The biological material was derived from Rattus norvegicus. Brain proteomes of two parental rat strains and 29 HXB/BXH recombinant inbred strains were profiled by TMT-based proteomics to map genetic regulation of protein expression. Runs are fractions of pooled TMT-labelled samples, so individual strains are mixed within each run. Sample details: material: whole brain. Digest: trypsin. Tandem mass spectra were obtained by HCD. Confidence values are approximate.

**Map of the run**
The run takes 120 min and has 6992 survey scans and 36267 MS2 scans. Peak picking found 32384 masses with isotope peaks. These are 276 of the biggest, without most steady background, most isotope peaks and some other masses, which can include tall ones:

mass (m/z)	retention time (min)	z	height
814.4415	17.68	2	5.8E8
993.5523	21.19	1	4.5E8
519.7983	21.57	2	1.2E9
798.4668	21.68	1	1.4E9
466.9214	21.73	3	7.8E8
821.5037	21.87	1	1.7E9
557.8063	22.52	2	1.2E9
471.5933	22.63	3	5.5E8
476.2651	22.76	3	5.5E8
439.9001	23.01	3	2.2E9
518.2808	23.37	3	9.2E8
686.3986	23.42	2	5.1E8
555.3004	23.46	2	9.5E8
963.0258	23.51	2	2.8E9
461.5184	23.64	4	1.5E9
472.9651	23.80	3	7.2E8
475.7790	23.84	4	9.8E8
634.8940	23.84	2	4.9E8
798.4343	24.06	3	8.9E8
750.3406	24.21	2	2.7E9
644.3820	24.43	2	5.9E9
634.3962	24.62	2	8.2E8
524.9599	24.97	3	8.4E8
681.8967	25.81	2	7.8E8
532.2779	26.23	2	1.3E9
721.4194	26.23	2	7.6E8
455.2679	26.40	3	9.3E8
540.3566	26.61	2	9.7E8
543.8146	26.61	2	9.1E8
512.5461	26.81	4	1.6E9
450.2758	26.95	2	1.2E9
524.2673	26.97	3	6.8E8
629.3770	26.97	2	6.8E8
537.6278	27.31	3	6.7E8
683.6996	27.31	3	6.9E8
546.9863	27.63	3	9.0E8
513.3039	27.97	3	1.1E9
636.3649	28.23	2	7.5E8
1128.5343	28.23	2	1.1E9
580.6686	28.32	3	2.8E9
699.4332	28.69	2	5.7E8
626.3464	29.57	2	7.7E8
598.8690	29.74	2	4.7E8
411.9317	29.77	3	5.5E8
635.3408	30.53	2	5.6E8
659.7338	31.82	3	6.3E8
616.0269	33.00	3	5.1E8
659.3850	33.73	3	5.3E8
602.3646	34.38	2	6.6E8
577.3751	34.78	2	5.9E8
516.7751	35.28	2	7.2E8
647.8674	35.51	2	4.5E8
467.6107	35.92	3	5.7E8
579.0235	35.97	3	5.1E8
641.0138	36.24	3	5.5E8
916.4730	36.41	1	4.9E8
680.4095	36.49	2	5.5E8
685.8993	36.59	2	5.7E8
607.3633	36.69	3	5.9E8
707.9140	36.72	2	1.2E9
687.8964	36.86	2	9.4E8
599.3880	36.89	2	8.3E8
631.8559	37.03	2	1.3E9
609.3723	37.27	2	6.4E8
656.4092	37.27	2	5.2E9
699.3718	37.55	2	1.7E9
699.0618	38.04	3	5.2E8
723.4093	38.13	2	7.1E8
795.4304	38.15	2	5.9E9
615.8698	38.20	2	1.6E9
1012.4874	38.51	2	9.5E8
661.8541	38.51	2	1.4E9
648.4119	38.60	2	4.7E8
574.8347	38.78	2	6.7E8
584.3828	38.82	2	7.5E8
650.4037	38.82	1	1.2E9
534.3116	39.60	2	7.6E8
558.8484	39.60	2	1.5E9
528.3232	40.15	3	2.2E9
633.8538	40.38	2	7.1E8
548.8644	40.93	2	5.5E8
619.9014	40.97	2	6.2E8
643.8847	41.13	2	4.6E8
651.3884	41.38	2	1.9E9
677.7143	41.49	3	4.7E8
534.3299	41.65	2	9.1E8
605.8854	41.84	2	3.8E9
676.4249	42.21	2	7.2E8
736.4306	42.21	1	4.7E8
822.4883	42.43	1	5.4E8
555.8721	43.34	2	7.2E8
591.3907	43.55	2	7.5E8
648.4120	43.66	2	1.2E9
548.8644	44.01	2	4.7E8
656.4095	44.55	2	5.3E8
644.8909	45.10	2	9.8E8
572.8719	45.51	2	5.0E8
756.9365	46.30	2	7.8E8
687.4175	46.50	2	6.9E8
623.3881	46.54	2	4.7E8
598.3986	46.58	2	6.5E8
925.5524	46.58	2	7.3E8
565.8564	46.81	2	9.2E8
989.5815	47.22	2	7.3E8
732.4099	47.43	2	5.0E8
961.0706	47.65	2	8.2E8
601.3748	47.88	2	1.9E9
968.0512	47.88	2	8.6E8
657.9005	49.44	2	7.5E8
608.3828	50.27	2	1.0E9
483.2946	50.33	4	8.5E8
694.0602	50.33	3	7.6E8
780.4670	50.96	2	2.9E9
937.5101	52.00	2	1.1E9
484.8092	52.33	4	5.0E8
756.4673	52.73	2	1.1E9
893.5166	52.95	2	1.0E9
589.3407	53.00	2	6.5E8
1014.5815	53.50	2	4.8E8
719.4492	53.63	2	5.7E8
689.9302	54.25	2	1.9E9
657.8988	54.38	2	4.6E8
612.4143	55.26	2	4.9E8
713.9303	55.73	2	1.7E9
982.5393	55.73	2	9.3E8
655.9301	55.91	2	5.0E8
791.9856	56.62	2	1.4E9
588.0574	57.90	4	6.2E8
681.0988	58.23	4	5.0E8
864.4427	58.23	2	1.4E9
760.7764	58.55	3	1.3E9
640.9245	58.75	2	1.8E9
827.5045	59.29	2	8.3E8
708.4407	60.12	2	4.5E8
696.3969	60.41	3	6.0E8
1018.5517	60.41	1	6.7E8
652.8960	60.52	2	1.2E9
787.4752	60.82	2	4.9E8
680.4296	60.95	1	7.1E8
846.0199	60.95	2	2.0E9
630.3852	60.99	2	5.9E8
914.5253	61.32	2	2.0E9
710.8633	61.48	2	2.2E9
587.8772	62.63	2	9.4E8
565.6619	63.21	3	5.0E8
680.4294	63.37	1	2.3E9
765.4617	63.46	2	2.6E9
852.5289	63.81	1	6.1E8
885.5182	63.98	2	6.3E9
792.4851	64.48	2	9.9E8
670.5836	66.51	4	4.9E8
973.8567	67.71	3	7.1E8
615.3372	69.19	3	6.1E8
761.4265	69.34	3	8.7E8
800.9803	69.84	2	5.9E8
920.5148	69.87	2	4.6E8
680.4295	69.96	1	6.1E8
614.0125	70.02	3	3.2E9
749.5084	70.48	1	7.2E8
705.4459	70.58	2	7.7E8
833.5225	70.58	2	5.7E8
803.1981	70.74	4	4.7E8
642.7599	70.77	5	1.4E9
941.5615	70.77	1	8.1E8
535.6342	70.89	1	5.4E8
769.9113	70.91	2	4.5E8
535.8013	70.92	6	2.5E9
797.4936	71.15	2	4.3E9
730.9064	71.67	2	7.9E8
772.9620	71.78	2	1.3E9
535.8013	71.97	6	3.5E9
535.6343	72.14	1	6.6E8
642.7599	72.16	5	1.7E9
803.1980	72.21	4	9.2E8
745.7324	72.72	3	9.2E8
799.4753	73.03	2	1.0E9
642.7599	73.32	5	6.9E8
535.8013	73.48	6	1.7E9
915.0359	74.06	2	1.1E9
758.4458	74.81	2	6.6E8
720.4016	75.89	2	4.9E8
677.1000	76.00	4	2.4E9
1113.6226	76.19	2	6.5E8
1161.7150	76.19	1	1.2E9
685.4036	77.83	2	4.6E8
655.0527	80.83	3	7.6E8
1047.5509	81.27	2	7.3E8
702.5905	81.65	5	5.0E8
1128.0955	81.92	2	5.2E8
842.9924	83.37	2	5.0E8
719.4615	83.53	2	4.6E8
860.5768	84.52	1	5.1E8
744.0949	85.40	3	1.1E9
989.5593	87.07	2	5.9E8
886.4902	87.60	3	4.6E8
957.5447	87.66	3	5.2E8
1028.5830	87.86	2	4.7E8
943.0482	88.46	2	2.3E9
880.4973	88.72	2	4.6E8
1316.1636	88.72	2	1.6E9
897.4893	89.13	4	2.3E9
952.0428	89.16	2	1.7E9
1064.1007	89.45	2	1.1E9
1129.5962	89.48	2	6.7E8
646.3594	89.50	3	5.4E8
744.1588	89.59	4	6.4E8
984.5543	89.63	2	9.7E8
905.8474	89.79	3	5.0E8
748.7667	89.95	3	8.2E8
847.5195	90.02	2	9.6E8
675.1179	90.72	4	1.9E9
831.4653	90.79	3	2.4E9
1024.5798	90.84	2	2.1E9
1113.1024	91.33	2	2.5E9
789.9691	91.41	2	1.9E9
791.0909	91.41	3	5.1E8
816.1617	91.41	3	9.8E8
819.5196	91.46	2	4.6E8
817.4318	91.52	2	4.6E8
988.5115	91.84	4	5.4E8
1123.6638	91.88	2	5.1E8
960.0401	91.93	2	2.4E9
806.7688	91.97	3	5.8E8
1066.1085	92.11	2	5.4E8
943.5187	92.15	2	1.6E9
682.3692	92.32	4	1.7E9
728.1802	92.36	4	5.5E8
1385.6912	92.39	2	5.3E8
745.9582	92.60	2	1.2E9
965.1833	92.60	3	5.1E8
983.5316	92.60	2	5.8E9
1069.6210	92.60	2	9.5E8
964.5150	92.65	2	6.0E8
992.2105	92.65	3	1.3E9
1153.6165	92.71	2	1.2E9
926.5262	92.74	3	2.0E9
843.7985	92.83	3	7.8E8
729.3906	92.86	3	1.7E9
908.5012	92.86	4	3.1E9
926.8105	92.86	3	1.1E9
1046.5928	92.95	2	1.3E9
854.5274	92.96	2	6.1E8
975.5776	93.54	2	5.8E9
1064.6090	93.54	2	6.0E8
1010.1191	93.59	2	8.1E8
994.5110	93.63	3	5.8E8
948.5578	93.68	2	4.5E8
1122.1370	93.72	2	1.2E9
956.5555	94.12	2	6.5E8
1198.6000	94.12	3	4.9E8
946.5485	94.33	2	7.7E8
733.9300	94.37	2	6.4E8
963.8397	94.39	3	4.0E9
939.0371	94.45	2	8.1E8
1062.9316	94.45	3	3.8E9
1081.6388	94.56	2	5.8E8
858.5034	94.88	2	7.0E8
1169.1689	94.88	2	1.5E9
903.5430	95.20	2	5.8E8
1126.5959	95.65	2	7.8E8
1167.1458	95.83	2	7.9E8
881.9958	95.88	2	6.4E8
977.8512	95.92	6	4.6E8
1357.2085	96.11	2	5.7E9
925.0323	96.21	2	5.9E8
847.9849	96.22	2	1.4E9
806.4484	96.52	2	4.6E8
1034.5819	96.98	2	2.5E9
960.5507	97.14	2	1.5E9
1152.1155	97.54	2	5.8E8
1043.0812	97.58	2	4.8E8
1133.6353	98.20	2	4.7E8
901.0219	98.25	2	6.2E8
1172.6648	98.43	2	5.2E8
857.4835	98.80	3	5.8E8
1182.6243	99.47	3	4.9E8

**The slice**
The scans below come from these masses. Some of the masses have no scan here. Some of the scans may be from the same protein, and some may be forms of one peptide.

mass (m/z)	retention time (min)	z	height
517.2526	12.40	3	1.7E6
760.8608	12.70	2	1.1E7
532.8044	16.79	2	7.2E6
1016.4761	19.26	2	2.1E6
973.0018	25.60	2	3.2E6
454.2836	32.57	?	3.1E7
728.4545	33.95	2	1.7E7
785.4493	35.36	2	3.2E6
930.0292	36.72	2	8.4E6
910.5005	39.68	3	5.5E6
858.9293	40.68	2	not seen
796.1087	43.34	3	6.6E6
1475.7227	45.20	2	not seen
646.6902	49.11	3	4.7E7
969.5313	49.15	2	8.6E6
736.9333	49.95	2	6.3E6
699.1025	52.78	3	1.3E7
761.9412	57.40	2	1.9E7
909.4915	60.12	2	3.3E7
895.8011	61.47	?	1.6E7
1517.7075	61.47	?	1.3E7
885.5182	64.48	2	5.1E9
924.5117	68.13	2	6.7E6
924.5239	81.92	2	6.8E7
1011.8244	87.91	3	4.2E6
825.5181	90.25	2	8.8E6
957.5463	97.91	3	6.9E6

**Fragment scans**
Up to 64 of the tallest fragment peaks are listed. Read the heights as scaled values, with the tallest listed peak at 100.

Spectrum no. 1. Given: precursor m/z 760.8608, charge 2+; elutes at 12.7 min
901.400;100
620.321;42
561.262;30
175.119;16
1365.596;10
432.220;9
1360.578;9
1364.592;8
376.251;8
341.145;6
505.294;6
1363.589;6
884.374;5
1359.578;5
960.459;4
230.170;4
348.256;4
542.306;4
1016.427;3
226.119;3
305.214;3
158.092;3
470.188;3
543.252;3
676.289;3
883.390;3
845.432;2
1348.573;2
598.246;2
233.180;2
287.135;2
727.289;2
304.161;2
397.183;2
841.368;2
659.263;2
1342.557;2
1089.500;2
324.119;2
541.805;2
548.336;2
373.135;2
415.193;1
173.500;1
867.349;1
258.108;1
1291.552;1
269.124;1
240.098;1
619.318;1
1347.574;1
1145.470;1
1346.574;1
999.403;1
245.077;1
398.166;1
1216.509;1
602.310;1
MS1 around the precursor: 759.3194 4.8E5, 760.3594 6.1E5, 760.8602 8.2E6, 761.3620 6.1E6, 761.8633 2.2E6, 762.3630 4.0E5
Assignments: 175.119: y1 +R | 304.161: y2 +E | 432.220: y3 +Q | 561.262: y4 +E | 676.289: y5 +D | 901.400: y7 +PQ | 1016.427: y8 +D | 1145.470: y9 +E | 376.251: b1 +[+304.2071]-A | 505.294: b2 +E | 620.321: b3 +D | 845.432: b5 +PQ | 960.459: b6 +D | 1089.500: b7 +E | 158.092: y1-NH3 | 287.135: y2-NH3 | 415.193: y3-NH3 | 543.252: y4-H2O | 659.263: y5-NH3 | 883.390: y7-H2O | 884.374: y7-NH3 | 999.403: y8-NH3 | 602.310: b3-H2O | 348.256: a1 | 226.119: internal PQ | 240.098: internal EQ-H2O | 245.077: internal ED | 258.108: internal EQ | 341.145: internal DPQ | 373.135: internal QDE | 470.188: internal EDPQ | 598.246: internal PQDEQ | 727.289: internal PQDEQE | 305.214: tag ion
Shortlist:
* [+304.2071]-AEDPQDEQER - 0.99

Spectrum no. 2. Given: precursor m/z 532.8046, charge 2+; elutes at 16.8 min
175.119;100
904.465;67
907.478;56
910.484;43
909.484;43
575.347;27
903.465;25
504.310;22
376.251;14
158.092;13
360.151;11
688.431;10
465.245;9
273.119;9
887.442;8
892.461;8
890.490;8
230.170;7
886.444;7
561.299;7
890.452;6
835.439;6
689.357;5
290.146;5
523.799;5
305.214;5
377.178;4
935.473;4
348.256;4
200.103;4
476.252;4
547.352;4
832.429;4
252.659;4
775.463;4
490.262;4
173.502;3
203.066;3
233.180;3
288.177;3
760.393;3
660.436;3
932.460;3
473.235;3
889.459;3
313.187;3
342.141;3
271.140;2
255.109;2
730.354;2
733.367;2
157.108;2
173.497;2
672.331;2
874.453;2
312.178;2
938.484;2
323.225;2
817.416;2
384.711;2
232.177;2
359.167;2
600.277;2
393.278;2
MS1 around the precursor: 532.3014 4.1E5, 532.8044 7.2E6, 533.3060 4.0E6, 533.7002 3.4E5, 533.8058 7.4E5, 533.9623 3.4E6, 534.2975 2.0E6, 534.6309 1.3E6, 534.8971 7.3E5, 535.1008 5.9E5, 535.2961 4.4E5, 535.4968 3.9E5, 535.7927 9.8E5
Assignments: 175.119: y1 +R | 290.146: y2 +D | 377.178: y3 +S | 490.262: y4 +L | 561.299: y5 +A | 689.357: y6 +Q | 376.251: b1 +[+304.2071]-A | 504.310: b2 +Q | 575.347: b3 +A | 688.431: b4 +L | 775.463: b5 +S | 890.490: b6 +D | 157.108: y1-H2O | 158.092: y1-NH3 | 273.119: y2-NH3 | 359.167: y3-H2O | 360.151: y3-NH3 | 473.235: y4-NH3 | 672.331: y6-NH3 | 348.256: a1 | 547.352: a3 | 660.436: a4 | 523.799: p-H2O^2 | 200.103: internal QA | 203.066: internal SD | 313.187: internal QAL | 305.214: tag ion
Shortlist:
* [+304.2071]-AQALSDR - 0.99

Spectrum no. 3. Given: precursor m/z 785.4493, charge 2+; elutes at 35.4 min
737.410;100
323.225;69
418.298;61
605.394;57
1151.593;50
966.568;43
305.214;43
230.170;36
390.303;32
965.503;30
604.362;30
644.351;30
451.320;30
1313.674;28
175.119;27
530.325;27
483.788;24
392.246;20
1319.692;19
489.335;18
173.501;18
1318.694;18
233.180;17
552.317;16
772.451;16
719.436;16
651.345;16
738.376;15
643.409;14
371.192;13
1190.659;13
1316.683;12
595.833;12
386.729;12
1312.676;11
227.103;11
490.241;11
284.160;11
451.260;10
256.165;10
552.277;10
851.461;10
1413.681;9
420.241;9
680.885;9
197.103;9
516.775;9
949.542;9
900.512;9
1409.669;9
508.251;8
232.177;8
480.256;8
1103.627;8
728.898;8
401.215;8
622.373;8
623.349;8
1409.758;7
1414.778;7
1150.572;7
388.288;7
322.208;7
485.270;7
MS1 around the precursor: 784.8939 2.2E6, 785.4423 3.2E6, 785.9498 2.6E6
Assignments: 451.320: y1 +K[+304.2071] | 605.394: y3 +PG | 719.436: y4 +N | 392.246: b1 +[+304.2071]-S | 552.277: b2 +C[+57.0215] | 651.345: b3 +V | 738.376: b4 +S | 851.461: b5 +L | 965.503: b6 +N | 623.349: a3 | 305.214: tag ion
Shortlist:
* [+304.2071]-SC[+57.0215]VSLNPGK[+304.2071] - 0.99

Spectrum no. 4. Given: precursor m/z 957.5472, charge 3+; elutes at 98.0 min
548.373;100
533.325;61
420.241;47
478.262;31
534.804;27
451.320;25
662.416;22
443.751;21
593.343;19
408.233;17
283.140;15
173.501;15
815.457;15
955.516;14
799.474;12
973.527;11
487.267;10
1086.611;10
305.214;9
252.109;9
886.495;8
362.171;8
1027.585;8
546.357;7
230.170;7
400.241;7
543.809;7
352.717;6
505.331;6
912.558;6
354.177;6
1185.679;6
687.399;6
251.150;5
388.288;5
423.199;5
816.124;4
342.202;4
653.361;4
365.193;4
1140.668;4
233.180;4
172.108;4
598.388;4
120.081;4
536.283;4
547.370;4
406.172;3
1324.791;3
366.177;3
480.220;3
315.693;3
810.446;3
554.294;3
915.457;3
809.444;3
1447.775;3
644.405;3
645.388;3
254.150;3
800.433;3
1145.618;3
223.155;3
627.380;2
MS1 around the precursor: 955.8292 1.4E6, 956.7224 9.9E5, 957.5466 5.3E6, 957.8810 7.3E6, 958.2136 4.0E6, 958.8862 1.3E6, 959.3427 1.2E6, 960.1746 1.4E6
Assignments: 451.320: y1 +K[+304.2071] | 548.373: y2 +P | 662.416: y3 +N | 799.474: y4 +H | 400.241: y4^2 | 912.558: y5 +L | 1027.585: y6 +D | 1140.668: y7 +L | 627.380: y8^2 +L | 1324.791: y9 +A | 420.241: b1 +[+304.2071]-D | 533.325: b2 +I | 687.399: b4 +PG | 815.457: b5 +Q | 886.495: b6 +A | 973.527: b7 +S | 1086.611: b8 +L | 1185.679: b9 +V | 1447.775: b11 +FD | 644.405: y3-H2O | 645.388: y3-NH3 | 955.516: b7-H2O | 505.331: a2 | 223.155: internal LH-CO | 251.150: internal LH | 252.109: internal HN | 283.140: internal PGQ | 342.202: internal LLD | 354.177: internal PGQA | 362.171: internal VFD | 365.193: internal LHN | 366.177: internal DLH | 480.220: internal DLHN | 554.294: internal PGQASL | 120.081: F immonium | 305.214: tag ion
Shortlist:
* [+304.2071]-DIPGQASLVFDVALLDLHNPK[+304.2071] - 0.99

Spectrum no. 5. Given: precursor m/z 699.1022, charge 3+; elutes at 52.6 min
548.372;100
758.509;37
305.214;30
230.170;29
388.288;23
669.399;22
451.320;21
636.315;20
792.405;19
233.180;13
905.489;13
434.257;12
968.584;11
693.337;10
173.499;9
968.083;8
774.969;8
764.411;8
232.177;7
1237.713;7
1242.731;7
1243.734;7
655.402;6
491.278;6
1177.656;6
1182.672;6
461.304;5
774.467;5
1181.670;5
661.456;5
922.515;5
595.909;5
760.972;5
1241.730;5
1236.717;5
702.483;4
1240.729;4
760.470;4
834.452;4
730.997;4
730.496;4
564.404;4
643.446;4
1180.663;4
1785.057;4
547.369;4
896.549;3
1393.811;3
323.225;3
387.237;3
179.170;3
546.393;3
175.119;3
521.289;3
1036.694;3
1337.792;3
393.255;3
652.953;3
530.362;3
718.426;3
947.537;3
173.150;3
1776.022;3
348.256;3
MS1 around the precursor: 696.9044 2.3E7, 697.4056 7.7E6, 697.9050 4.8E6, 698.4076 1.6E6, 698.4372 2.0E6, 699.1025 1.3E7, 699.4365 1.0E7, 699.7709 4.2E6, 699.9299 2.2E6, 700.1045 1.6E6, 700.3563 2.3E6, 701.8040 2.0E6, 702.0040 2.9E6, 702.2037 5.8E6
Assignments: 451.320: y1 +K[+304.2071] | 548.372: y2 +P | 661.456: y3 +L | 758.509: y4 +P | 595.909: y5^2 +K[+304.2071] | 730.496: y8^2 +GVL | 434.257: b1 +[+304.2071]-E | 521.289: b2 +S | 636.315: b3 +D | 693.337: b4 +G | 792.405: b5 +V | 905.489: b6 +L | 1337.792: b7 +K[+304.2071] | 669.399: b7^2 | 774.467: b9^2 +PL | 530.362: y2-H2O | 643.446: y3-H2O | 764.411: a5 | 546.393: internal LK[+304.2071] | 702.483: internal GVLK[+304.2071] | 305.214: tag ion | 730.997: y8^2+i | 774.969: b9^2+i
Shortlist:
* [+304.2071]-ESDGVLK[+304.2071]PLPK[+304.2071] - 0.99

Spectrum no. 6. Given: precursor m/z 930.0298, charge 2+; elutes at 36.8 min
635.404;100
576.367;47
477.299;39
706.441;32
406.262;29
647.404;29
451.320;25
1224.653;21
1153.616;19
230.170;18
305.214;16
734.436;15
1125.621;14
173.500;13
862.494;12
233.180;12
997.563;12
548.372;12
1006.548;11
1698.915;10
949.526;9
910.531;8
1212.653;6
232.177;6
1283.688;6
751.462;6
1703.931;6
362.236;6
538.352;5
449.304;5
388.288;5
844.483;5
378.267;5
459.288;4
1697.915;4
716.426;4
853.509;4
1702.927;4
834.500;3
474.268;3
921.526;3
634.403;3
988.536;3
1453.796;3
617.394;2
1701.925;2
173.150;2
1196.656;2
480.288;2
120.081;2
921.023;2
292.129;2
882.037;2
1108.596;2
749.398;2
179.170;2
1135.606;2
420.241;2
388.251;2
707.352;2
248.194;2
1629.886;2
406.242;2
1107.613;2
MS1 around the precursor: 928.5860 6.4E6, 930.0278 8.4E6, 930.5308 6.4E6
Assignments: 451.320: y1 +K[+304.2071] | 538.352: y2 +S | 635.404: y3 +P | 706.441: y4 +A | 853.509: y5 +F | 910.531: y6 +G | 997.563: y7 +S | 1125.621: y8 +Q | 1212.653: y9 +S | 1283.688: y10 +A | 1453.796: y12 +AV | 406.262: b1 +[+304.2071]-T | 477.299: b2 +A | 576.367: b3 +V | 647.404: b4 +A | 734.436: b5 +S | 862.494: b6 +Q | 949.526: b7 +S | 1006.548: b8 +G | 1153.616: b9 +F | 1224.653: b10 +A | 617.394: y3-H2O | 1107.613: y8-H2O | 1108.596: y8-NH3 | 459.288: b2-H2O | 716.426: b5-H2O | 844.483: b6-H2O | 988.536: b8-H2O | 1135.606: b9-H2O | 378.267: a1 | 449.304: a2 | 548.372: a3 | 834.500: a6 | 921.526: a7 | 1196.656: a10 | 921.023: p-H2O^2 | 292.129: internal SGF | 120.081: F immonium | 305.214: tag ion
Shortlist:
* [+304.2071]-TAVASQSGFAPSK[+304.2071] - 0.99

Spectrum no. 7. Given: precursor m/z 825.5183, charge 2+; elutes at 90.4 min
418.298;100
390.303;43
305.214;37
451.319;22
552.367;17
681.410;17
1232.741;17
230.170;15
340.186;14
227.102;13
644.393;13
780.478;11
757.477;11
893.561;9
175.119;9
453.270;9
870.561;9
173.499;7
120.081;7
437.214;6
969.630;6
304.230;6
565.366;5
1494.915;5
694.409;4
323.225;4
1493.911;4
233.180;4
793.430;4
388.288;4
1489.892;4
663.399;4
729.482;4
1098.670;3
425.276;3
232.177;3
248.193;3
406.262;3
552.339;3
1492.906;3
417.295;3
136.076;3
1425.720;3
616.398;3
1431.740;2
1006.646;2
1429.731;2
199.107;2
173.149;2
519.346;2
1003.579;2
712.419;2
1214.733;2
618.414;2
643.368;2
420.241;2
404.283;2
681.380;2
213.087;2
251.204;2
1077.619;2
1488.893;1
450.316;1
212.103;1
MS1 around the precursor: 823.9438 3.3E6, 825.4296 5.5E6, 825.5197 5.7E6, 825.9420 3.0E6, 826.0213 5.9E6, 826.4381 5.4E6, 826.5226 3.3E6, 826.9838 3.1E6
Assignments: 451.319: y1 +K[+304.2071] | 552.367: y2 +T | 681.410: y3 +E | 780.478: y4 +V | 893.561: y5 +L | 1006.646: y6 +I | 1232.741: y8 +PE | 418.298: b1 +[+304.2071]-L | 644.393: b3 +PE | 757.477: b4 +I | 870.561: b5 +L | 969.630: b6 +V | 1098.670: b7 +E | 663.399: y3-H2O | 1214.733: y8-H2O | 390.303: a1 | 616.398: a3 | 729.482: a4 | 199.107: internal PE-CO | 227.102: internal PE | 340.186: internal PEI | 453.270: internal PEIL | 552.339: internal PEILV | 681.380: internal PEILVE | 305.214: tag ion
Shortlist:
* [+304.2071]-LPEILVETK[+304.2071] - 0.99

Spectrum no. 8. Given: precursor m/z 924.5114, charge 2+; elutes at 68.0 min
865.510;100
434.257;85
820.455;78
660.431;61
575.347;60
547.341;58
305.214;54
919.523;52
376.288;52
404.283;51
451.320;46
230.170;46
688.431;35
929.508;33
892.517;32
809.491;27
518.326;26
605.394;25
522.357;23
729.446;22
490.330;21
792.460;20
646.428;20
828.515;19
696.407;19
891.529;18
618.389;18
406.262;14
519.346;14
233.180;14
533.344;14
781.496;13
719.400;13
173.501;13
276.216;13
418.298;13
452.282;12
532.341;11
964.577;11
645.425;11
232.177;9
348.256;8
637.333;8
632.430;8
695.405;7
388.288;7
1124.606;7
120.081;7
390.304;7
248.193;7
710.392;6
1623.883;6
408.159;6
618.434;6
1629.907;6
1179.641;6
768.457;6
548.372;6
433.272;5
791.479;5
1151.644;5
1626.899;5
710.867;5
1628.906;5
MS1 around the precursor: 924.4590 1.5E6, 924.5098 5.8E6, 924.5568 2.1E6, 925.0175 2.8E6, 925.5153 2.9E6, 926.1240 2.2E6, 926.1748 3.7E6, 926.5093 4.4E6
Assignments: 451.320: y1 +K[+304.2071] | 522.357: y2 +A | 929.508: y5 +PYM[+15.9949] | 434.257: b1 +[+304.2071]-E | 547.341: b2 +L | 660.431: b3 +I | 820.455: b4 +C[+57.0215] | 919.523: b5 +V | 1179.641: b7 +PY | 605.394: y3-CH4SO | 768.457: y4-CH4SO | 865.510: y5-CH4SO | 964.577: y6-CH4SO | 1124.606: y7-CH4SO | 406.262: a1 | 519.346: a2 | 632.430: a3 | 792.460: a4 | 891.529: a5 | 1151.644: a7 | 892.517: p-CH4SO^2 | 408.159: internal PYM[+15.9949] | 305.214: tag ion
Shortlist:
* [+304.2071]-ELIC[+57.0215]VPYM[+15.9949]AK[+304.2071] - 0.50
* [+304.2071]-EIIC[+57.0215]VPYM[+15.9949]AK[+304.2071] - 0.50

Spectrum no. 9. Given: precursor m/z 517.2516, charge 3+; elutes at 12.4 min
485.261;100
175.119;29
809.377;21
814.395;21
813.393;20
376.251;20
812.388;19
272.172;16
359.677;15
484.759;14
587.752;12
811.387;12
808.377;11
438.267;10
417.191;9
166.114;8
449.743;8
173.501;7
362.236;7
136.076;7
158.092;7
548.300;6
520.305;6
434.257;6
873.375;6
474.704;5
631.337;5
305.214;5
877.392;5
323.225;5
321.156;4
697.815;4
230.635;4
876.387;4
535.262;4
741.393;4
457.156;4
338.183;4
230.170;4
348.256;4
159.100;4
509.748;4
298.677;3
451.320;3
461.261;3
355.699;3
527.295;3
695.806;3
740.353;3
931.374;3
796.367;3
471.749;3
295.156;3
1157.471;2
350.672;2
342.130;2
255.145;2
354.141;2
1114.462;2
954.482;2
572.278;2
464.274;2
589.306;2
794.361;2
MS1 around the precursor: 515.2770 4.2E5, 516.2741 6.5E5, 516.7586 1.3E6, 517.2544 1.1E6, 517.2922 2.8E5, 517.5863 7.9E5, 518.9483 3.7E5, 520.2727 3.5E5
Assignments: 175.119: y1 +R | 166.114: y2^2 +R | 230.635: y3^2 +E | 589.306: y4 +E | 295.156: y4^2 | 359.677: y5^2 +E | 417.191: y6^2 +D | 474.704: y7^2 +D | 587.752: y9^2 +PE | 376.251: b1 +[+304.2071]-A | 158.092: y1-NH3 | 572.278: y4-NH3 | 350.672: y5-H2O^2 | 931.374: y7-NH3 | 1157.471: y9-NH3 | 814.395: b5-H2O | 348.256: a1 | 342.130: internal PED | 457.156: internal PEDD | 305.214: tag ion
Shortlist:
* [+304.2071]-APEDDEEERR - 0.99

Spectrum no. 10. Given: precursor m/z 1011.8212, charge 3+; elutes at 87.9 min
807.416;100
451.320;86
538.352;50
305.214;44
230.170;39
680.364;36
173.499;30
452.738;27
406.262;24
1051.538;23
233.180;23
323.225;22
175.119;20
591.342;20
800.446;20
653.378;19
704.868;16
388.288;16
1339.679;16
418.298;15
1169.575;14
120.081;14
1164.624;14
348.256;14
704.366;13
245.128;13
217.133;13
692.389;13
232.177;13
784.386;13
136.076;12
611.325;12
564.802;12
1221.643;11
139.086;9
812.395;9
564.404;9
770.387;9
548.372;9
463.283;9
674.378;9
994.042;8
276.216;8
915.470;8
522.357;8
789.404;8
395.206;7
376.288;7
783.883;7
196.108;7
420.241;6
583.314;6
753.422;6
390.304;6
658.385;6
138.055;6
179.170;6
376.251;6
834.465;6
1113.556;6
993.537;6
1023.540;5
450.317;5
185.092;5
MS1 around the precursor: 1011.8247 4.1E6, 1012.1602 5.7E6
Assignments: 451.320: y1 +K[+304.2071] | 538.352: y2 +S | 653.378: y3 +D | 800.446: y4 +F | 915.470: y5 +D | 406.262: b1 +[+304.2071]-T | 463.283: b2 +G | 591.342: b3 +Q | 692.389: b4 +T | 807.416: b5 +D | 1051.538: b7 +PF | 1164.624: b8 +L | 1221.643: b9 +G | 1169.575: y9-CH4SO | 1339.679: y11-CH4SO | 674.378: b4-H2O | 789.404: b5-H2O | 1023.540: a7 | 217.133: internal PF-CO | 245.128: internal PF | 120.081: F immonium | 305.214: tag ion
Shortlist:
* [+304.2071]-TGQTDPFLGMM[+15.9949]MGLGGGM[+15.9949]DFDSK[+304.2071] - 0.20
* [+304.2071]-TGQTDPFLGMMM[+15.9949]GLGGGM[+15.9949]DFDSK[+304.2071] - 0.20
* [+304.2071]-TGQTDPFLGM[+15.9949]MMGLGGGM[+15.9949]DFDSK[+304.2071] - 0.15
* [+304.2071]-TGQTDPFLGMM[+15.9949]M[+15.9949]GLGGGMDFDSK[+304.2071] - 0.15

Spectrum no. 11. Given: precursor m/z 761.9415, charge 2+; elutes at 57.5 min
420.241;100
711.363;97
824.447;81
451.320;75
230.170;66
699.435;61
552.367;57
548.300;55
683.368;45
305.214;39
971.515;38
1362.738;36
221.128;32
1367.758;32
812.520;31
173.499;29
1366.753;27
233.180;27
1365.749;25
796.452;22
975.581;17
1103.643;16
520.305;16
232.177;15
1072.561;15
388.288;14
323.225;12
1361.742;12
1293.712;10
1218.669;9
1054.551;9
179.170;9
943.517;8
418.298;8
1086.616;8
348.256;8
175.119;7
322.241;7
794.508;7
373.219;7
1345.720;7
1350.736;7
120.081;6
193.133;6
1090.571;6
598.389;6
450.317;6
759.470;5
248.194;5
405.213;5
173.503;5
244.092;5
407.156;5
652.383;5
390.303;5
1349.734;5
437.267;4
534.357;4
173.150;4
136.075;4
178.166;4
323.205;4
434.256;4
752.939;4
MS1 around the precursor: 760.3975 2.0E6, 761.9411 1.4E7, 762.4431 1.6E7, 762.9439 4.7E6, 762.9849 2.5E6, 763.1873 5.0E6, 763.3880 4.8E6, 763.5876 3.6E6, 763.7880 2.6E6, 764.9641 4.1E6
Assignments: 451.320: y1 +K[+304.2071] | 552.367: y2 +T | 699.435: y3 +F | 812.520: y4 +L | 975.581: y5 +Y | 1103.643: y6 +Q | 420.241: b1 +[+304.2071]-D | 548.300: b2 +Q | 711.363: b3 +Y | 824.447: b4 +L | 971.515: b5 +F | 1072.561: b6 +T | 534.357: y2-H2O | 794.508: y4-H2O | 1086.616: y6-NH3 | 1054.551: b6-H2O | 520.305: a2 | 683.368: a3 | 796.452: a4 | 943.517: a5 | 752.939: p-H2O^2 | 405.213: internal QYL | 120.081: F immonium | 136.075: Y immonium | 305.214: tag ion
Shortlist:
* [+304.2071]-DQYLFTK[+304.2071] - 0.99

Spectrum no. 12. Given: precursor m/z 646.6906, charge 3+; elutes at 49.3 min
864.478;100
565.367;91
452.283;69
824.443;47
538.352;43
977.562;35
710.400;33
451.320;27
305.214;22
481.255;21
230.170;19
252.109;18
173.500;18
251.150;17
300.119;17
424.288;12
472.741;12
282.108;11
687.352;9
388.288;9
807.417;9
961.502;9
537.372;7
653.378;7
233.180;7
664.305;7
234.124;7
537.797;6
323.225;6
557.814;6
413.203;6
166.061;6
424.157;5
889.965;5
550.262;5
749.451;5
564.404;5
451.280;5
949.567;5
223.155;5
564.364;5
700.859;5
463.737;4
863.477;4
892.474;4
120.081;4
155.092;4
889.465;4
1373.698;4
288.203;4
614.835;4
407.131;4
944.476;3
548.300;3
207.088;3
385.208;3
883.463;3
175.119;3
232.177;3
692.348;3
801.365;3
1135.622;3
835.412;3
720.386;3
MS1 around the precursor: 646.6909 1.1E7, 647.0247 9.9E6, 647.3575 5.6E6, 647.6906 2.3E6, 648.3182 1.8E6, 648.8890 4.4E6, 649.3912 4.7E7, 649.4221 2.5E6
Assignments: 451.320: y1 +K[+304.2071] | 538.352: y2 +S | 653.378: y3 +D | 710.400: y4 +G | 824.443: y5 +N | 961.502: y6 +H | 481.255: y6^2 | 537.797: y7^2 +L | 1373.698: y10 +PSD | 687.352: y10^2 | 452.283: b1 +[+304.2071]-F | 565.367: b2 +L | 749.451: b4 +PS | 864.478: b5 +D | 977.562: b6 +L | 557.814: b7^2 +H | 614.835: b8^2 +N | 700.859: b10^2 +GD | 807.417: y5-NH3 | 944.476: y6-NH3 | 472.741: y6-NH3^2 | 692.348: b10-NH3^2 | 424.288: a1 | 537.372: a2 | 949.567: a6 | 223.155: internal LH-CO | 251.150: internal LH | 252.109: internal HN | 282.108: internal PSD-H2O | 300.119: internal PSD | 413.203: internal LPSD | 424.157: internal HNGD | 550.262: internal PSDLH | 664.305: internal PSDLHN | 120.081: F immonium | 305.214: tag ion
Shortlist:
* [+304.2071]-FLPSDLHNGDSK[+304.2071] - 0.99

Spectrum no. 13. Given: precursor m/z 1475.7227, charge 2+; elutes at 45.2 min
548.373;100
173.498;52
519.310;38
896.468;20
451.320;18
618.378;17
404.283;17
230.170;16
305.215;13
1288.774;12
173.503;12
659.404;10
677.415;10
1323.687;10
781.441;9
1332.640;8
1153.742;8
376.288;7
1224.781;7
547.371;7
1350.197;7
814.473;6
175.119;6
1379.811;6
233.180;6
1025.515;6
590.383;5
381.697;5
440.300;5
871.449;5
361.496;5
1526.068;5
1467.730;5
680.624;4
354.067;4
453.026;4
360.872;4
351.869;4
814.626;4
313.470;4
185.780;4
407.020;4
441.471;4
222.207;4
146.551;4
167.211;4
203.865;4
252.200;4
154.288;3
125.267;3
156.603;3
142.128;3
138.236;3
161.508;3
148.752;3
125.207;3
Assignments: 451.320: y1 +K[+304.2071] | 548.373: y2 +P | 677.415: y3 +E | 814.473: y4 +H | 404.283: b1 +[+304.2071]-V | 519.310: b2 +D | 618.378: b3 +V | 781.441: b4 +Y | 896.468: b5 +D | 1025.515: b6 +E | 659.404: y3-H2O | 376.288: a1 | 590.383: a3 | 305.215: tag ion
Shortlist:
* [+304.2071]-VDVYDEGSYTC[+57.0215]SVQTQHEPK[+304.2071] - 0.99

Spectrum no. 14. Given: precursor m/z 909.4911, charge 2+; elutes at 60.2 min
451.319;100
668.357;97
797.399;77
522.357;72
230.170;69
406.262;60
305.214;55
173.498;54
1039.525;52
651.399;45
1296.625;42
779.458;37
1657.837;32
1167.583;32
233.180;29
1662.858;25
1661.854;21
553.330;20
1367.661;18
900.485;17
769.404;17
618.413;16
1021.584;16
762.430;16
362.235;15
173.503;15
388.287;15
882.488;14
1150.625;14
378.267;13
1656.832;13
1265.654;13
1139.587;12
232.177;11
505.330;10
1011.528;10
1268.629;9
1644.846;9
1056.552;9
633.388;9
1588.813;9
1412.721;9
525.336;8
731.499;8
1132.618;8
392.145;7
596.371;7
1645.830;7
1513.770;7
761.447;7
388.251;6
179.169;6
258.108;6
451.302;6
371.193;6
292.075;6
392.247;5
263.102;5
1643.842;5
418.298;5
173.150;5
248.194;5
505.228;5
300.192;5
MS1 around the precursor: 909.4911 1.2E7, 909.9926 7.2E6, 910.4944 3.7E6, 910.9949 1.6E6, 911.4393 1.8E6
Assignments: 451.319: y1 +K[+304.2071] | 522.357: y2 +A | 651.399: y3 +E | 779.458: y4 +Q | 1021.584: y6 +LE | 1150.625: y7 +E | 1265.654: y8 +D | 1412.721: y9 +F | 406.262: b1 +[+304.2071]-T | 553.330: b2 +F | 668.357: b3 +D | 797.399: b4 +E | 1039.525: b6 +LE | 1167.583: b7 +Q | 1296.625: b8 +E | 1367.661: b9 +A | 505.330: y2-NH3 | 633.388: y3-H2O | 761.447: y4-H2O | 762.430: y4-NH3 | 1132.618: y7-H2O | 378.267: a1 | 525.336: a2 | 769.404: a4 | 1011.528: a6 | 1139.587: a7 | 1268.629: a8 | 900.485: p-H2O^2 | 258.108: internal EQ | 263.102: internal FD | 371.193: internal LEQ | 392.145: internal FDE | 505.228: internal FDEL | 305.214: tag ion
Shortlist:
* [+304.2071]-TFDELEQEAK[+304.2071] - 0.99

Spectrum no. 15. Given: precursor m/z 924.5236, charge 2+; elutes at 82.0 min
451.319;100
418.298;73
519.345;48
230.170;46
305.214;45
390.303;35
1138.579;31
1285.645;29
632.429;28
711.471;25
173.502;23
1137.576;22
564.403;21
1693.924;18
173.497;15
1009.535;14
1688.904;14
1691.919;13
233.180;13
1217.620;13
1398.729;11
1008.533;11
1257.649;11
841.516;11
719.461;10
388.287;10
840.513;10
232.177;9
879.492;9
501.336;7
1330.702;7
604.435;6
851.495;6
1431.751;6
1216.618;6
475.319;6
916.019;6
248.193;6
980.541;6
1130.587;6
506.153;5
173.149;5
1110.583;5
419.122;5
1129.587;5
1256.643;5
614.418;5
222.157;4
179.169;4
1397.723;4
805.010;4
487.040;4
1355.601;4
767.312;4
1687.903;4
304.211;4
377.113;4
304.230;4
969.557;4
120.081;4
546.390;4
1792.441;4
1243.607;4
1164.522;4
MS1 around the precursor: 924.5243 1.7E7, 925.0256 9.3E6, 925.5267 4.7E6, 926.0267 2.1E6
Assignments: 451.319: y1 +K[+304.2071] | 564.403: y2 +I | 711.471: y3 +F | 840.513: y4 +E | 969.557: y5 +E | 1129.587: y6 +C[+57.0215] | 1216.618: y7 +S | 418.298: b1 +[+304.2071]-L | 519.345: b2 +T | 632.429: b3 +L | 719.461: b4 +S | 879.492: b5 +C[+57.0215] | 1008.533: b6 +E | 1137.576: b7 +E | 1397.723: b9 +FI | 546.390: y2-H2O | 501.336: b2-H2O | 614.418: b3-H2O | 390.303: a1 | 604.435: a3 | 851.495: a5 | 980.541: a6 | 916.019: p-NH3^2 | 377.113: internal SC[+57.0215]E | 419.122: internal C[+57.0215]EE | 506.153: internal SC[+57.0215]EE | 120.081: F immonium | 305.214: tag ion | 1009.535: b6+i | 1130.587: y6+i | 1138.579: b7+i
Shortlist:
* [+304.2071]-LTLSC[+57.0215]EEFIK[+304.2071] - 0.99

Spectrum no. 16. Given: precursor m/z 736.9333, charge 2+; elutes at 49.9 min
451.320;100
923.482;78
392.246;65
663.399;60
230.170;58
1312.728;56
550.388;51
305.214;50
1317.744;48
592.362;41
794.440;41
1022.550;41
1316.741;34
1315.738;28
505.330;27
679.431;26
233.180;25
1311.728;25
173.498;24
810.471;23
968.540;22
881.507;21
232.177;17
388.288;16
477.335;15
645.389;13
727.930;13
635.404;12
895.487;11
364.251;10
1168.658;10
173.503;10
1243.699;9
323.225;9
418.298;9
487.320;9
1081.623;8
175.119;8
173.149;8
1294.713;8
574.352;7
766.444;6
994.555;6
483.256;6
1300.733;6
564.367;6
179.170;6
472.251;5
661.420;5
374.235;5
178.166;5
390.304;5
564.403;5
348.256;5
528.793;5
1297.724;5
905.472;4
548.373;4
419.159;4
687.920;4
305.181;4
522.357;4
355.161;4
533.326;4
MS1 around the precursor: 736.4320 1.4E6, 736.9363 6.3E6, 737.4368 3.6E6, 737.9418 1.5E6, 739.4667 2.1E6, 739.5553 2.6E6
Assignments: 451.320: y1 +K[+304.2071] | 550.388: y2 +V | 679.431: y3 +E | 810.471: y4 +M | 881.507: y5 +A | 968.540: y6 +S | 1081.623: y7 +L | 392.246: b1 +[+304.2071]-S | 505.330: b2 +L | 592.362: b3 +S | 663.399: b4 +A | 794.440: b5 +M | 923.482: b6 +E | 1022.550: b7 +V | 661.420: y3-H2O | 487.320: b2-H2O | 574.352: b3-H2O | 645.389: b4-H2O | 905.472: b6-H2O | 364.251: a1 | 477.335: a2 | 564.367: a3 | 635.404: a4 | 766.444: a5 | 895.487: a6 | 994.555: a7 | 727.930: p-H2O^2 | 419.159: internal SAME | 305.214: tag ion
Shortlist:
* [+304.2071]-SLSAMEVK[+304.2071] - 0.99

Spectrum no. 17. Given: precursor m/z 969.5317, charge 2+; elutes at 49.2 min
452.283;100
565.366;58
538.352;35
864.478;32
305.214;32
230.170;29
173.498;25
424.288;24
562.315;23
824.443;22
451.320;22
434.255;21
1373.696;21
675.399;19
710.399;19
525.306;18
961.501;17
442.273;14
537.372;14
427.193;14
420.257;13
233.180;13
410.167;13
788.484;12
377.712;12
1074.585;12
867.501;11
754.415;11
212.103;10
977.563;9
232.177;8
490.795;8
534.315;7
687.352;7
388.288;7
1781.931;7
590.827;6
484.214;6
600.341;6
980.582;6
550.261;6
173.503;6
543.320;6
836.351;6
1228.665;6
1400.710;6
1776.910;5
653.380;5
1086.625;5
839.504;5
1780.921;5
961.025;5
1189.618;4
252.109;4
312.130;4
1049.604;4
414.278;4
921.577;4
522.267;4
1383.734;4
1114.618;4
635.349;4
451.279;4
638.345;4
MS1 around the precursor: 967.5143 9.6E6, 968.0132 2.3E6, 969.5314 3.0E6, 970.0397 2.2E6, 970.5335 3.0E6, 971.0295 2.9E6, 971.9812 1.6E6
The same neutral mass as scan 12, in a different charge state and at about the same time. The peaks in common include that scan's y1, y2, y3, y4, y5, y6, y10 and y10^2.
Assignments: 451.320: y1 +K[+304.2071] | 538.352: y2 +S | 653.380: y3 +D | 710.399: y4 +G | 824.443: y5 +N | 961.501: y6 +H | 1074.585: y7 +L | 1189.618: y8 +D | 1373.696: y10 +PS | 687.352: y10^2 | 452.283: b1 +[+304.2071]-F | 565.366: b2 +L | 864.478: b5 +PSD | 977.563: b6 +L | 1114.618: b7 +H | 1228.665: b8 +N | 1400.710: b10 +GD | 424.288: a1 | 537.372: a2 | 1086.625: a7 | 961.025: p-NH3^2 | 252.109: internal HN | 550.261: internal PSDLH | 305.214: tag ion
Shortlist:
* [+304.2071]-FLPSDLHNGDSK[+304.2071] - 0.99

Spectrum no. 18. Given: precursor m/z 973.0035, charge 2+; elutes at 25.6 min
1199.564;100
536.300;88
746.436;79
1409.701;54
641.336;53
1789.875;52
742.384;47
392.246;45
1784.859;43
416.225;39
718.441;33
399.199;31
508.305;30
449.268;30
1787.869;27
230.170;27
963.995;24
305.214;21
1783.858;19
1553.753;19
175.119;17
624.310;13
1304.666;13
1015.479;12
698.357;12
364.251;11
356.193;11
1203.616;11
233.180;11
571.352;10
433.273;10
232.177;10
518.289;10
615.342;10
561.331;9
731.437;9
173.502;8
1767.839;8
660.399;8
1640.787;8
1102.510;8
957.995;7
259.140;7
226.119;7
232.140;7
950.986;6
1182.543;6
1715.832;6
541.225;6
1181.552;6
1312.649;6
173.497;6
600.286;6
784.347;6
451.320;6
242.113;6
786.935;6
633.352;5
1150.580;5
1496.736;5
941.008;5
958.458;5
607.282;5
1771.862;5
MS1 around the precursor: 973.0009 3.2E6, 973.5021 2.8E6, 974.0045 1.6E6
Assignments: 175.119: y1 +R | 232.140: y2 +G | 416.225: y4 +PS | 641.336: y6 +PQ | 742.384: y7 +T | 958.458: y9 +SE | 1015.479: y10 +G | 1102.510: y11 +S | 1199.564: y12 +P | 600.286: y12^2 | 1312.649: y13 +L | 1409.701: y14 +P | 1496.736: y15 +S | 1553.753: y16 +G | 392.246: b1 +[+304.2071]-S | 449.268: b2 +G | 536.300: b3 +S | 633.352: b4 +P | 746.436: b5 +L | 1203.616: b10 | 1304.666: b11 +T | 399.199: y4-NH3 | 624.310: y6-NH3 | 1181.552: y12-H2O | 1182.543: y12-NH3 | 518.289: b3-H2O | 615.342: b4-H2O | 364.251: a1 | 508.305: a3 | 718.441: a5 | 963.995: p-H2O^2 | 226.119: internal PQ | 242.113: internal GSP | 305.214: tag ion
Shortlist:
* [+304.2071]-SGSPLPSGSETPQPSGR - 0.99

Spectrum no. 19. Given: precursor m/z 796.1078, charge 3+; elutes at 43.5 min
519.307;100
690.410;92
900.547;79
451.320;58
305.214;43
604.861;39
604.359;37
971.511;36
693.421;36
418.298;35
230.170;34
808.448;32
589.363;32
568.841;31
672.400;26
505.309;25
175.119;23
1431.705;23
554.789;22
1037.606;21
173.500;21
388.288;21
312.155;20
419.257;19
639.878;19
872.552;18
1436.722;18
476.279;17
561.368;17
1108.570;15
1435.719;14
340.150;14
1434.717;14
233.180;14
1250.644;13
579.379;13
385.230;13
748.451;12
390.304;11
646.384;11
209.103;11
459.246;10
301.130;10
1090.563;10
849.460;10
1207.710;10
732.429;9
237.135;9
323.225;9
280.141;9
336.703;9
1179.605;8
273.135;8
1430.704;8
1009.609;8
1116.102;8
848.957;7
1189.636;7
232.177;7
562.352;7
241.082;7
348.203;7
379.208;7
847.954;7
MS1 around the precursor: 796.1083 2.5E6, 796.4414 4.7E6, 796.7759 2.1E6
Assignments: 451.320: y1 +K[+304.2071] | 579.379: y2 +Q | 693.421: y3 +N | 808.448: y4 +D | 971.511: y5 +Y | 1108.570: y6 +H | 554.789: y6^2 | 1179.605: y7 +A | 1250.644: y8 +A | 848.957: y12^2 | 419.257: b1 +[+304.2071]-N | 476.279: b2 +G | 589.363: b3 +L | 690.410: b4 +T | 900.547: b6 +PL | 1037.606: b7 +H | 519.307: b7^2 | 568.841: b8^2 +V | 1207.710: b9 +A | 604.359: b9^2 | 639.878: b10^2 +A | 562.352: y2-NH3 | 1090.563: y6-H2O | 672.400: b4-H2O | 561.368: a3 | 872.552: a6 | 1009.609: a7 | 209.103: internal AH | 237.135: internal HV | 273.135: internal HY-CO | 280.141: internal AAH | 301.130: internal HY | 348.203: internal PLH | 379.208: internal HVAA | 305.214: tag ion | 604.861: b9^2+i | 849.460: y12^2+i
Shortlist:
* [+304.2071]-NGLTPLHVAAHYDNQK[+304.2071] - 0.99

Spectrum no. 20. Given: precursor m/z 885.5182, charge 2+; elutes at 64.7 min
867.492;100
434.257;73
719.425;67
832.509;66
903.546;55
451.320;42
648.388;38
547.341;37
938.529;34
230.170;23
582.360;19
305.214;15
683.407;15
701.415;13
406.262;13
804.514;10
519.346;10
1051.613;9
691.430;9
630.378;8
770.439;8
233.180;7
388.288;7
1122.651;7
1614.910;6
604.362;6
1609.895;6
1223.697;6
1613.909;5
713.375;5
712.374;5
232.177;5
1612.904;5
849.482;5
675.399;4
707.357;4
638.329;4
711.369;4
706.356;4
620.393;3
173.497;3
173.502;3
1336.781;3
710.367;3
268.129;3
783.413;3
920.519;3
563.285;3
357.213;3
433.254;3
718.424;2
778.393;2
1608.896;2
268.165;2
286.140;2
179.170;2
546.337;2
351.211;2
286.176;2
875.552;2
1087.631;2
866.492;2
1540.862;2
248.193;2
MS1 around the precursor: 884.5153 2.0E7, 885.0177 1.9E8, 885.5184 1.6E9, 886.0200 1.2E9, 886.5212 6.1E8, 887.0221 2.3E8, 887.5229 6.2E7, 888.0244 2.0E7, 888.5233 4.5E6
Assignments: 451.320: y1 +K[+304.2071] | 582.360: y2 +M | 683.407: y3 +T | 770.439: y4 +S | 867.492: y5 +P | 938.529: y6 +A | 1051.613: y7 +L | 1122.651: y8 +A | 1223.697: y9 +T | 1336.781: y10 +I | 434.257: b1 +[+304.2071]-E | 547.341: b2 +I | 648.388: b3 +T | 719.425: b4 +A | 832.509: b5 +L | 903.546: b6 +A | 1087.631: b8 +PS | 849.482: y5-H2O | 920.519: y6-H2O | 630.378: b3-H2O | 701.415: b4-H2O | 406.262: a1 | 519.346: a2 | 620.393: a3 | 691.430: a4 | 804.514: a5 | 875.552: a6 | 268.129: internal PST-H2O | 268.165: internal ITA-H2O | 286.140: internal PST | 286.176: internal ITA | 357.213: internal TALA | 305.214: tag ion
Shortlist:
* [+304.2071]-EITALAPSTMK[+304.2071] - 0.99

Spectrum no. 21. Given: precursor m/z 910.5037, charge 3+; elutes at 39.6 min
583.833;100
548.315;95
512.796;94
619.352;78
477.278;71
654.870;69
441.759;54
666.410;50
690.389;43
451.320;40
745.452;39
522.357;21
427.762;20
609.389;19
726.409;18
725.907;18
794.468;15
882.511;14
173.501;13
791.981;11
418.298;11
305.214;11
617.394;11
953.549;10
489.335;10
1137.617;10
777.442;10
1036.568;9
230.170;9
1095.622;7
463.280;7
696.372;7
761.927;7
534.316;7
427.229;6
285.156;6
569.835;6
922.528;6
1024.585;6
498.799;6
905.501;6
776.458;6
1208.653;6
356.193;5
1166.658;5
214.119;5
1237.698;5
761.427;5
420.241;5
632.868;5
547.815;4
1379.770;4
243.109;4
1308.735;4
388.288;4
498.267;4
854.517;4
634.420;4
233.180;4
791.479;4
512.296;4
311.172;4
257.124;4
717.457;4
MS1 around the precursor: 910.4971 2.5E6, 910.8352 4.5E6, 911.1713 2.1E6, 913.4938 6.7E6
Assignments: 451.320: y1 +K[+304.2071] | 522.357: y2 +A | 609.389: y3 +S | 666.410: y4 +G | 794.468: y5 +Q | 922.528: y6 +Q | 1036.568: y7 +N | 1137.617: y8 +T | 1208.653: y9 +A | 418.298: b1 +[+304.2071]-L | 489.335: b2 +A | 617.394: b3 +Q | 745.452: b4 +Q | 882.511: b5 +H | 441.759: b5^2 | 953.549: b6 +A | 477.278: b6^2 | 1024.585: b7 +A | 512.796: b7^2 | 1095.622: b8 +A | 548.315: b8^2 | 1166.658: b9 +A | 583.833: b9^2 | 1237.698: b10 +A | 619.352: b10^2 | 1308.735: b11 +A | 654.870: b11^2 | 1379.770: b12 +A | 690.389: b12^2 | 725.907: b13^2 +A | 761.427: b14^2 +A | 776.458: y5-H2O | 777.442: y5-NH3 | 905.501: y6-NH3 | 717.457: a4 | 854.517: a5 | 214.119: internal AAA | 243.109: internal NQ | 257.124: internal QQ | 285.156: internal AAAA | 305.214: tag ion | 726.409: b13^2+i | 761.927: b14^2+i
Shortlist:
* [+304.2071]-LAQQHAAAAAAAAAATNQQGSAK[+304.2071] - 0.99

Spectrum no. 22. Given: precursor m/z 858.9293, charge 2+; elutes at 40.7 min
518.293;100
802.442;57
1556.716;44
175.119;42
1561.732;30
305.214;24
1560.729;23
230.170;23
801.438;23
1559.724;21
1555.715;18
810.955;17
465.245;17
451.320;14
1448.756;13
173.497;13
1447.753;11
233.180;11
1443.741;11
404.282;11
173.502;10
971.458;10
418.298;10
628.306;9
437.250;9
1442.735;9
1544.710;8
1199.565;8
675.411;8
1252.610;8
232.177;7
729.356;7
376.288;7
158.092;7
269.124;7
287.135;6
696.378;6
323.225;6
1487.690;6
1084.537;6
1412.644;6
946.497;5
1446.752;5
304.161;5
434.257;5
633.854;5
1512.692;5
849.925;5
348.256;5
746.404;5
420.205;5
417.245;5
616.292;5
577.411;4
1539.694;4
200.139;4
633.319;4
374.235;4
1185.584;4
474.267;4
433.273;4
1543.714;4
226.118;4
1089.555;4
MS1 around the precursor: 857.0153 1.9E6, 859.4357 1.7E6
Assignments: 175.119: y1 +R | 304.161: y2 +E | 417.245: y3 +L | 518.293: y4 +T | 633.319: y5 +D | 746.404: y6 +I | 1089.555: y9 +TQN | 1252.610: y10 +Y | 465.245: b1 +[+304.2071]-C[+57.0215] | 628.306: b2 +Y | 729.356: b3 +T | 971.458: b5 +QN | 1084.537: b6 +I | 1199.565: b7 +D | 158.092: y1-NH3 | 287.135: y2-NH3 | 616.292: y5-NH3 | 437.250: a1 | 849.925: p-H2O^2 | 305.214: tag ion
Shortlist:
* [+304.2071]-C[+57.0215]YTQNIDTLER - 0.99

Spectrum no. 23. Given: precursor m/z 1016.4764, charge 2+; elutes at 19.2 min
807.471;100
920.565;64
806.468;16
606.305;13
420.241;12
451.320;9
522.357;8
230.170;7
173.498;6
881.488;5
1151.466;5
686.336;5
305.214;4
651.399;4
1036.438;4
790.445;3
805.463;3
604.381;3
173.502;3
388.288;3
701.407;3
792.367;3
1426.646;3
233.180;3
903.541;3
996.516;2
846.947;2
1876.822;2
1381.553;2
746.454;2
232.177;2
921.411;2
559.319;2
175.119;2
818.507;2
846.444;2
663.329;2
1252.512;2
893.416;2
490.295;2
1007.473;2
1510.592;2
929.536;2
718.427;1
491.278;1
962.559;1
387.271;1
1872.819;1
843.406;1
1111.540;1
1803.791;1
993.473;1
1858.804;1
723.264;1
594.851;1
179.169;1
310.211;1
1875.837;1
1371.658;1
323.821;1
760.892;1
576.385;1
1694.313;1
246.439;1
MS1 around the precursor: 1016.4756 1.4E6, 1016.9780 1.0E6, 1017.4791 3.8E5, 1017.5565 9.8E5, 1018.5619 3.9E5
Assignments: 451.320: y1 +K[+304.2071] | 522.357: y2 +A | 651.399: y3 +E | 881.488: y5 +TE | 996.516: y6 +D | 1111.540: y7 +D | 1426.646: y10 +GEE | 420.241: b1 +[+304.2071]-D | 491.278: b2 +A | 606.305: b3 +D | 663.329: b4 +G | 792.367: b5 +E | 921.411: b6 +E | 1036.438: b7 +D | 1151.466: b8 +D | 1252.512: b9 +T | 1381.553: b10 +E | 1510.592: b11 +E | 893.416: a6 | 1007.473: p-H2O^2 | 305.214: tag ion
Shortlist:
* [+304.2071]-DADGEEDDTEEAK[+304.2071] - 0.99

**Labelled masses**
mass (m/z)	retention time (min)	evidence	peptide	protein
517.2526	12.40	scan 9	[+304.2071]-APEDDEEERR	Spg7
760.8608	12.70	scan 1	[+304.2071]-AEDPQDEQER	Ank2
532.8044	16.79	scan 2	[+304.2071]-AQALSDR	Apoe
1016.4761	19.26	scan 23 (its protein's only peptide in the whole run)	[+304.2071]-DADGEEDDTEEAK[+304.2071]	Aqr (rests on one peptide)
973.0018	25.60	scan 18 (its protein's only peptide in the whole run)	[+304.2071]-SGSPLPSGSETPQPSGR	Itpkb (rests on one peptide)
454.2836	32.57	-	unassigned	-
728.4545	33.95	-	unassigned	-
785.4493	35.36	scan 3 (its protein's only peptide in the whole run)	[+304.2071]-SC[+57.0215]VSLNPGK[+304.2071]	Mrc1 (rests on one peptide)
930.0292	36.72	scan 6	[+304.2071]-TAVASQSGFAPSK[+304.2071]	Anln
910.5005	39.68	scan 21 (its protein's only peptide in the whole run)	[+304.2071]-LAQQHAAAAAAAAAATNQQGSAK[+304.2071]	Tbl1xr1 (rests on one peptide)
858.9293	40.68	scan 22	[+304.2071]-C[+57.0215]YTQNIDTLER	Sirt2
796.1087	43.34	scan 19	[+304.2071]-NGLTPLHVAAHYDNQK[+304.2071]	Ank2
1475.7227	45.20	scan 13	[+304.2071]-VDVYDEGSYTC[+57.0215]SVQTQHEPK[+304.2071]	Lsamp
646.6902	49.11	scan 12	[+304.2071]-FLPSDLHNGDSK[+304.2071]	Sult4a1
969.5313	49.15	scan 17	[+304.2071]-FLPSDLHNGDSK[+304.2071]	Sult4a1
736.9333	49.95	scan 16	[+304.2071]-SLSAMEVK[+304.2071]	Aars1
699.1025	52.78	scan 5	[+304.2071]-ESDGVLK[+304.2071]PLPK[+304.2071]	Aars1
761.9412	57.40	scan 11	[+304.2071]-DQYLFTK[+304.2071]	Spg7
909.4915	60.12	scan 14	[+304.2071]-TFDELEQEAK[+304.2071]	Ank2
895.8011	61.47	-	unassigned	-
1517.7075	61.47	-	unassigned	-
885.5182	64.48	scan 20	[+304.2071]-EITALAPSTMK[+304.2071]	Actg1 (or a close relative)
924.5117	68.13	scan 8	[+304.2071]-ELIC[+57.0215]VPYM[+15.9949]AK[+304.2071] (I or L uncertain)	Ank2
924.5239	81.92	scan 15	[+304.2071]-LTLSC[+57.0215]EEFIK[+304.2071]	Ethe1
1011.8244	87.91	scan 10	[+304.2071]-TGQTDPFLGMM[+15.9949]MGLGGGM[+15.9949]DFDSK[+304.2071] (only a guess)	Sirt2, if the peptide is right
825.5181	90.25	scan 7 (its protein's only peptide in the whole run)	[+304.2071]-LPEILVETK[+304.2071]	Ldhd (rests on one peptide)
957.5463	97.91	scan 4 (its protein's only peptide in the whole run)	[+304.2071]-DIPGQASLVFDVALLDLHNPK[+304.2071]	Fkbp9 (rests on one peptide)

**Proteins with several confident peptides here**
- Scans 1, 8, 14 and 19: 4 peptides of Ankyrin 2 (Ank2, F1M9N9). These scans cover residues 574-589, 1311-1320, 2585-2594 and 3542-3551 of its 3928 residues.
- Scans 5 and 16: 2 peptides of Alanine--tRNA ligase, cytoplasmic (Aars1, P50475). These scans cover residues 225-235 and 773-780 of its 968 residues.
- Scans 9 and 11: 2 peptides of Mitochondrial inner membrane m-AAA protease component paraplegin (Spg7, Q7TT47). These scans cover residues 120-129 and 613-619 of its 781 residues.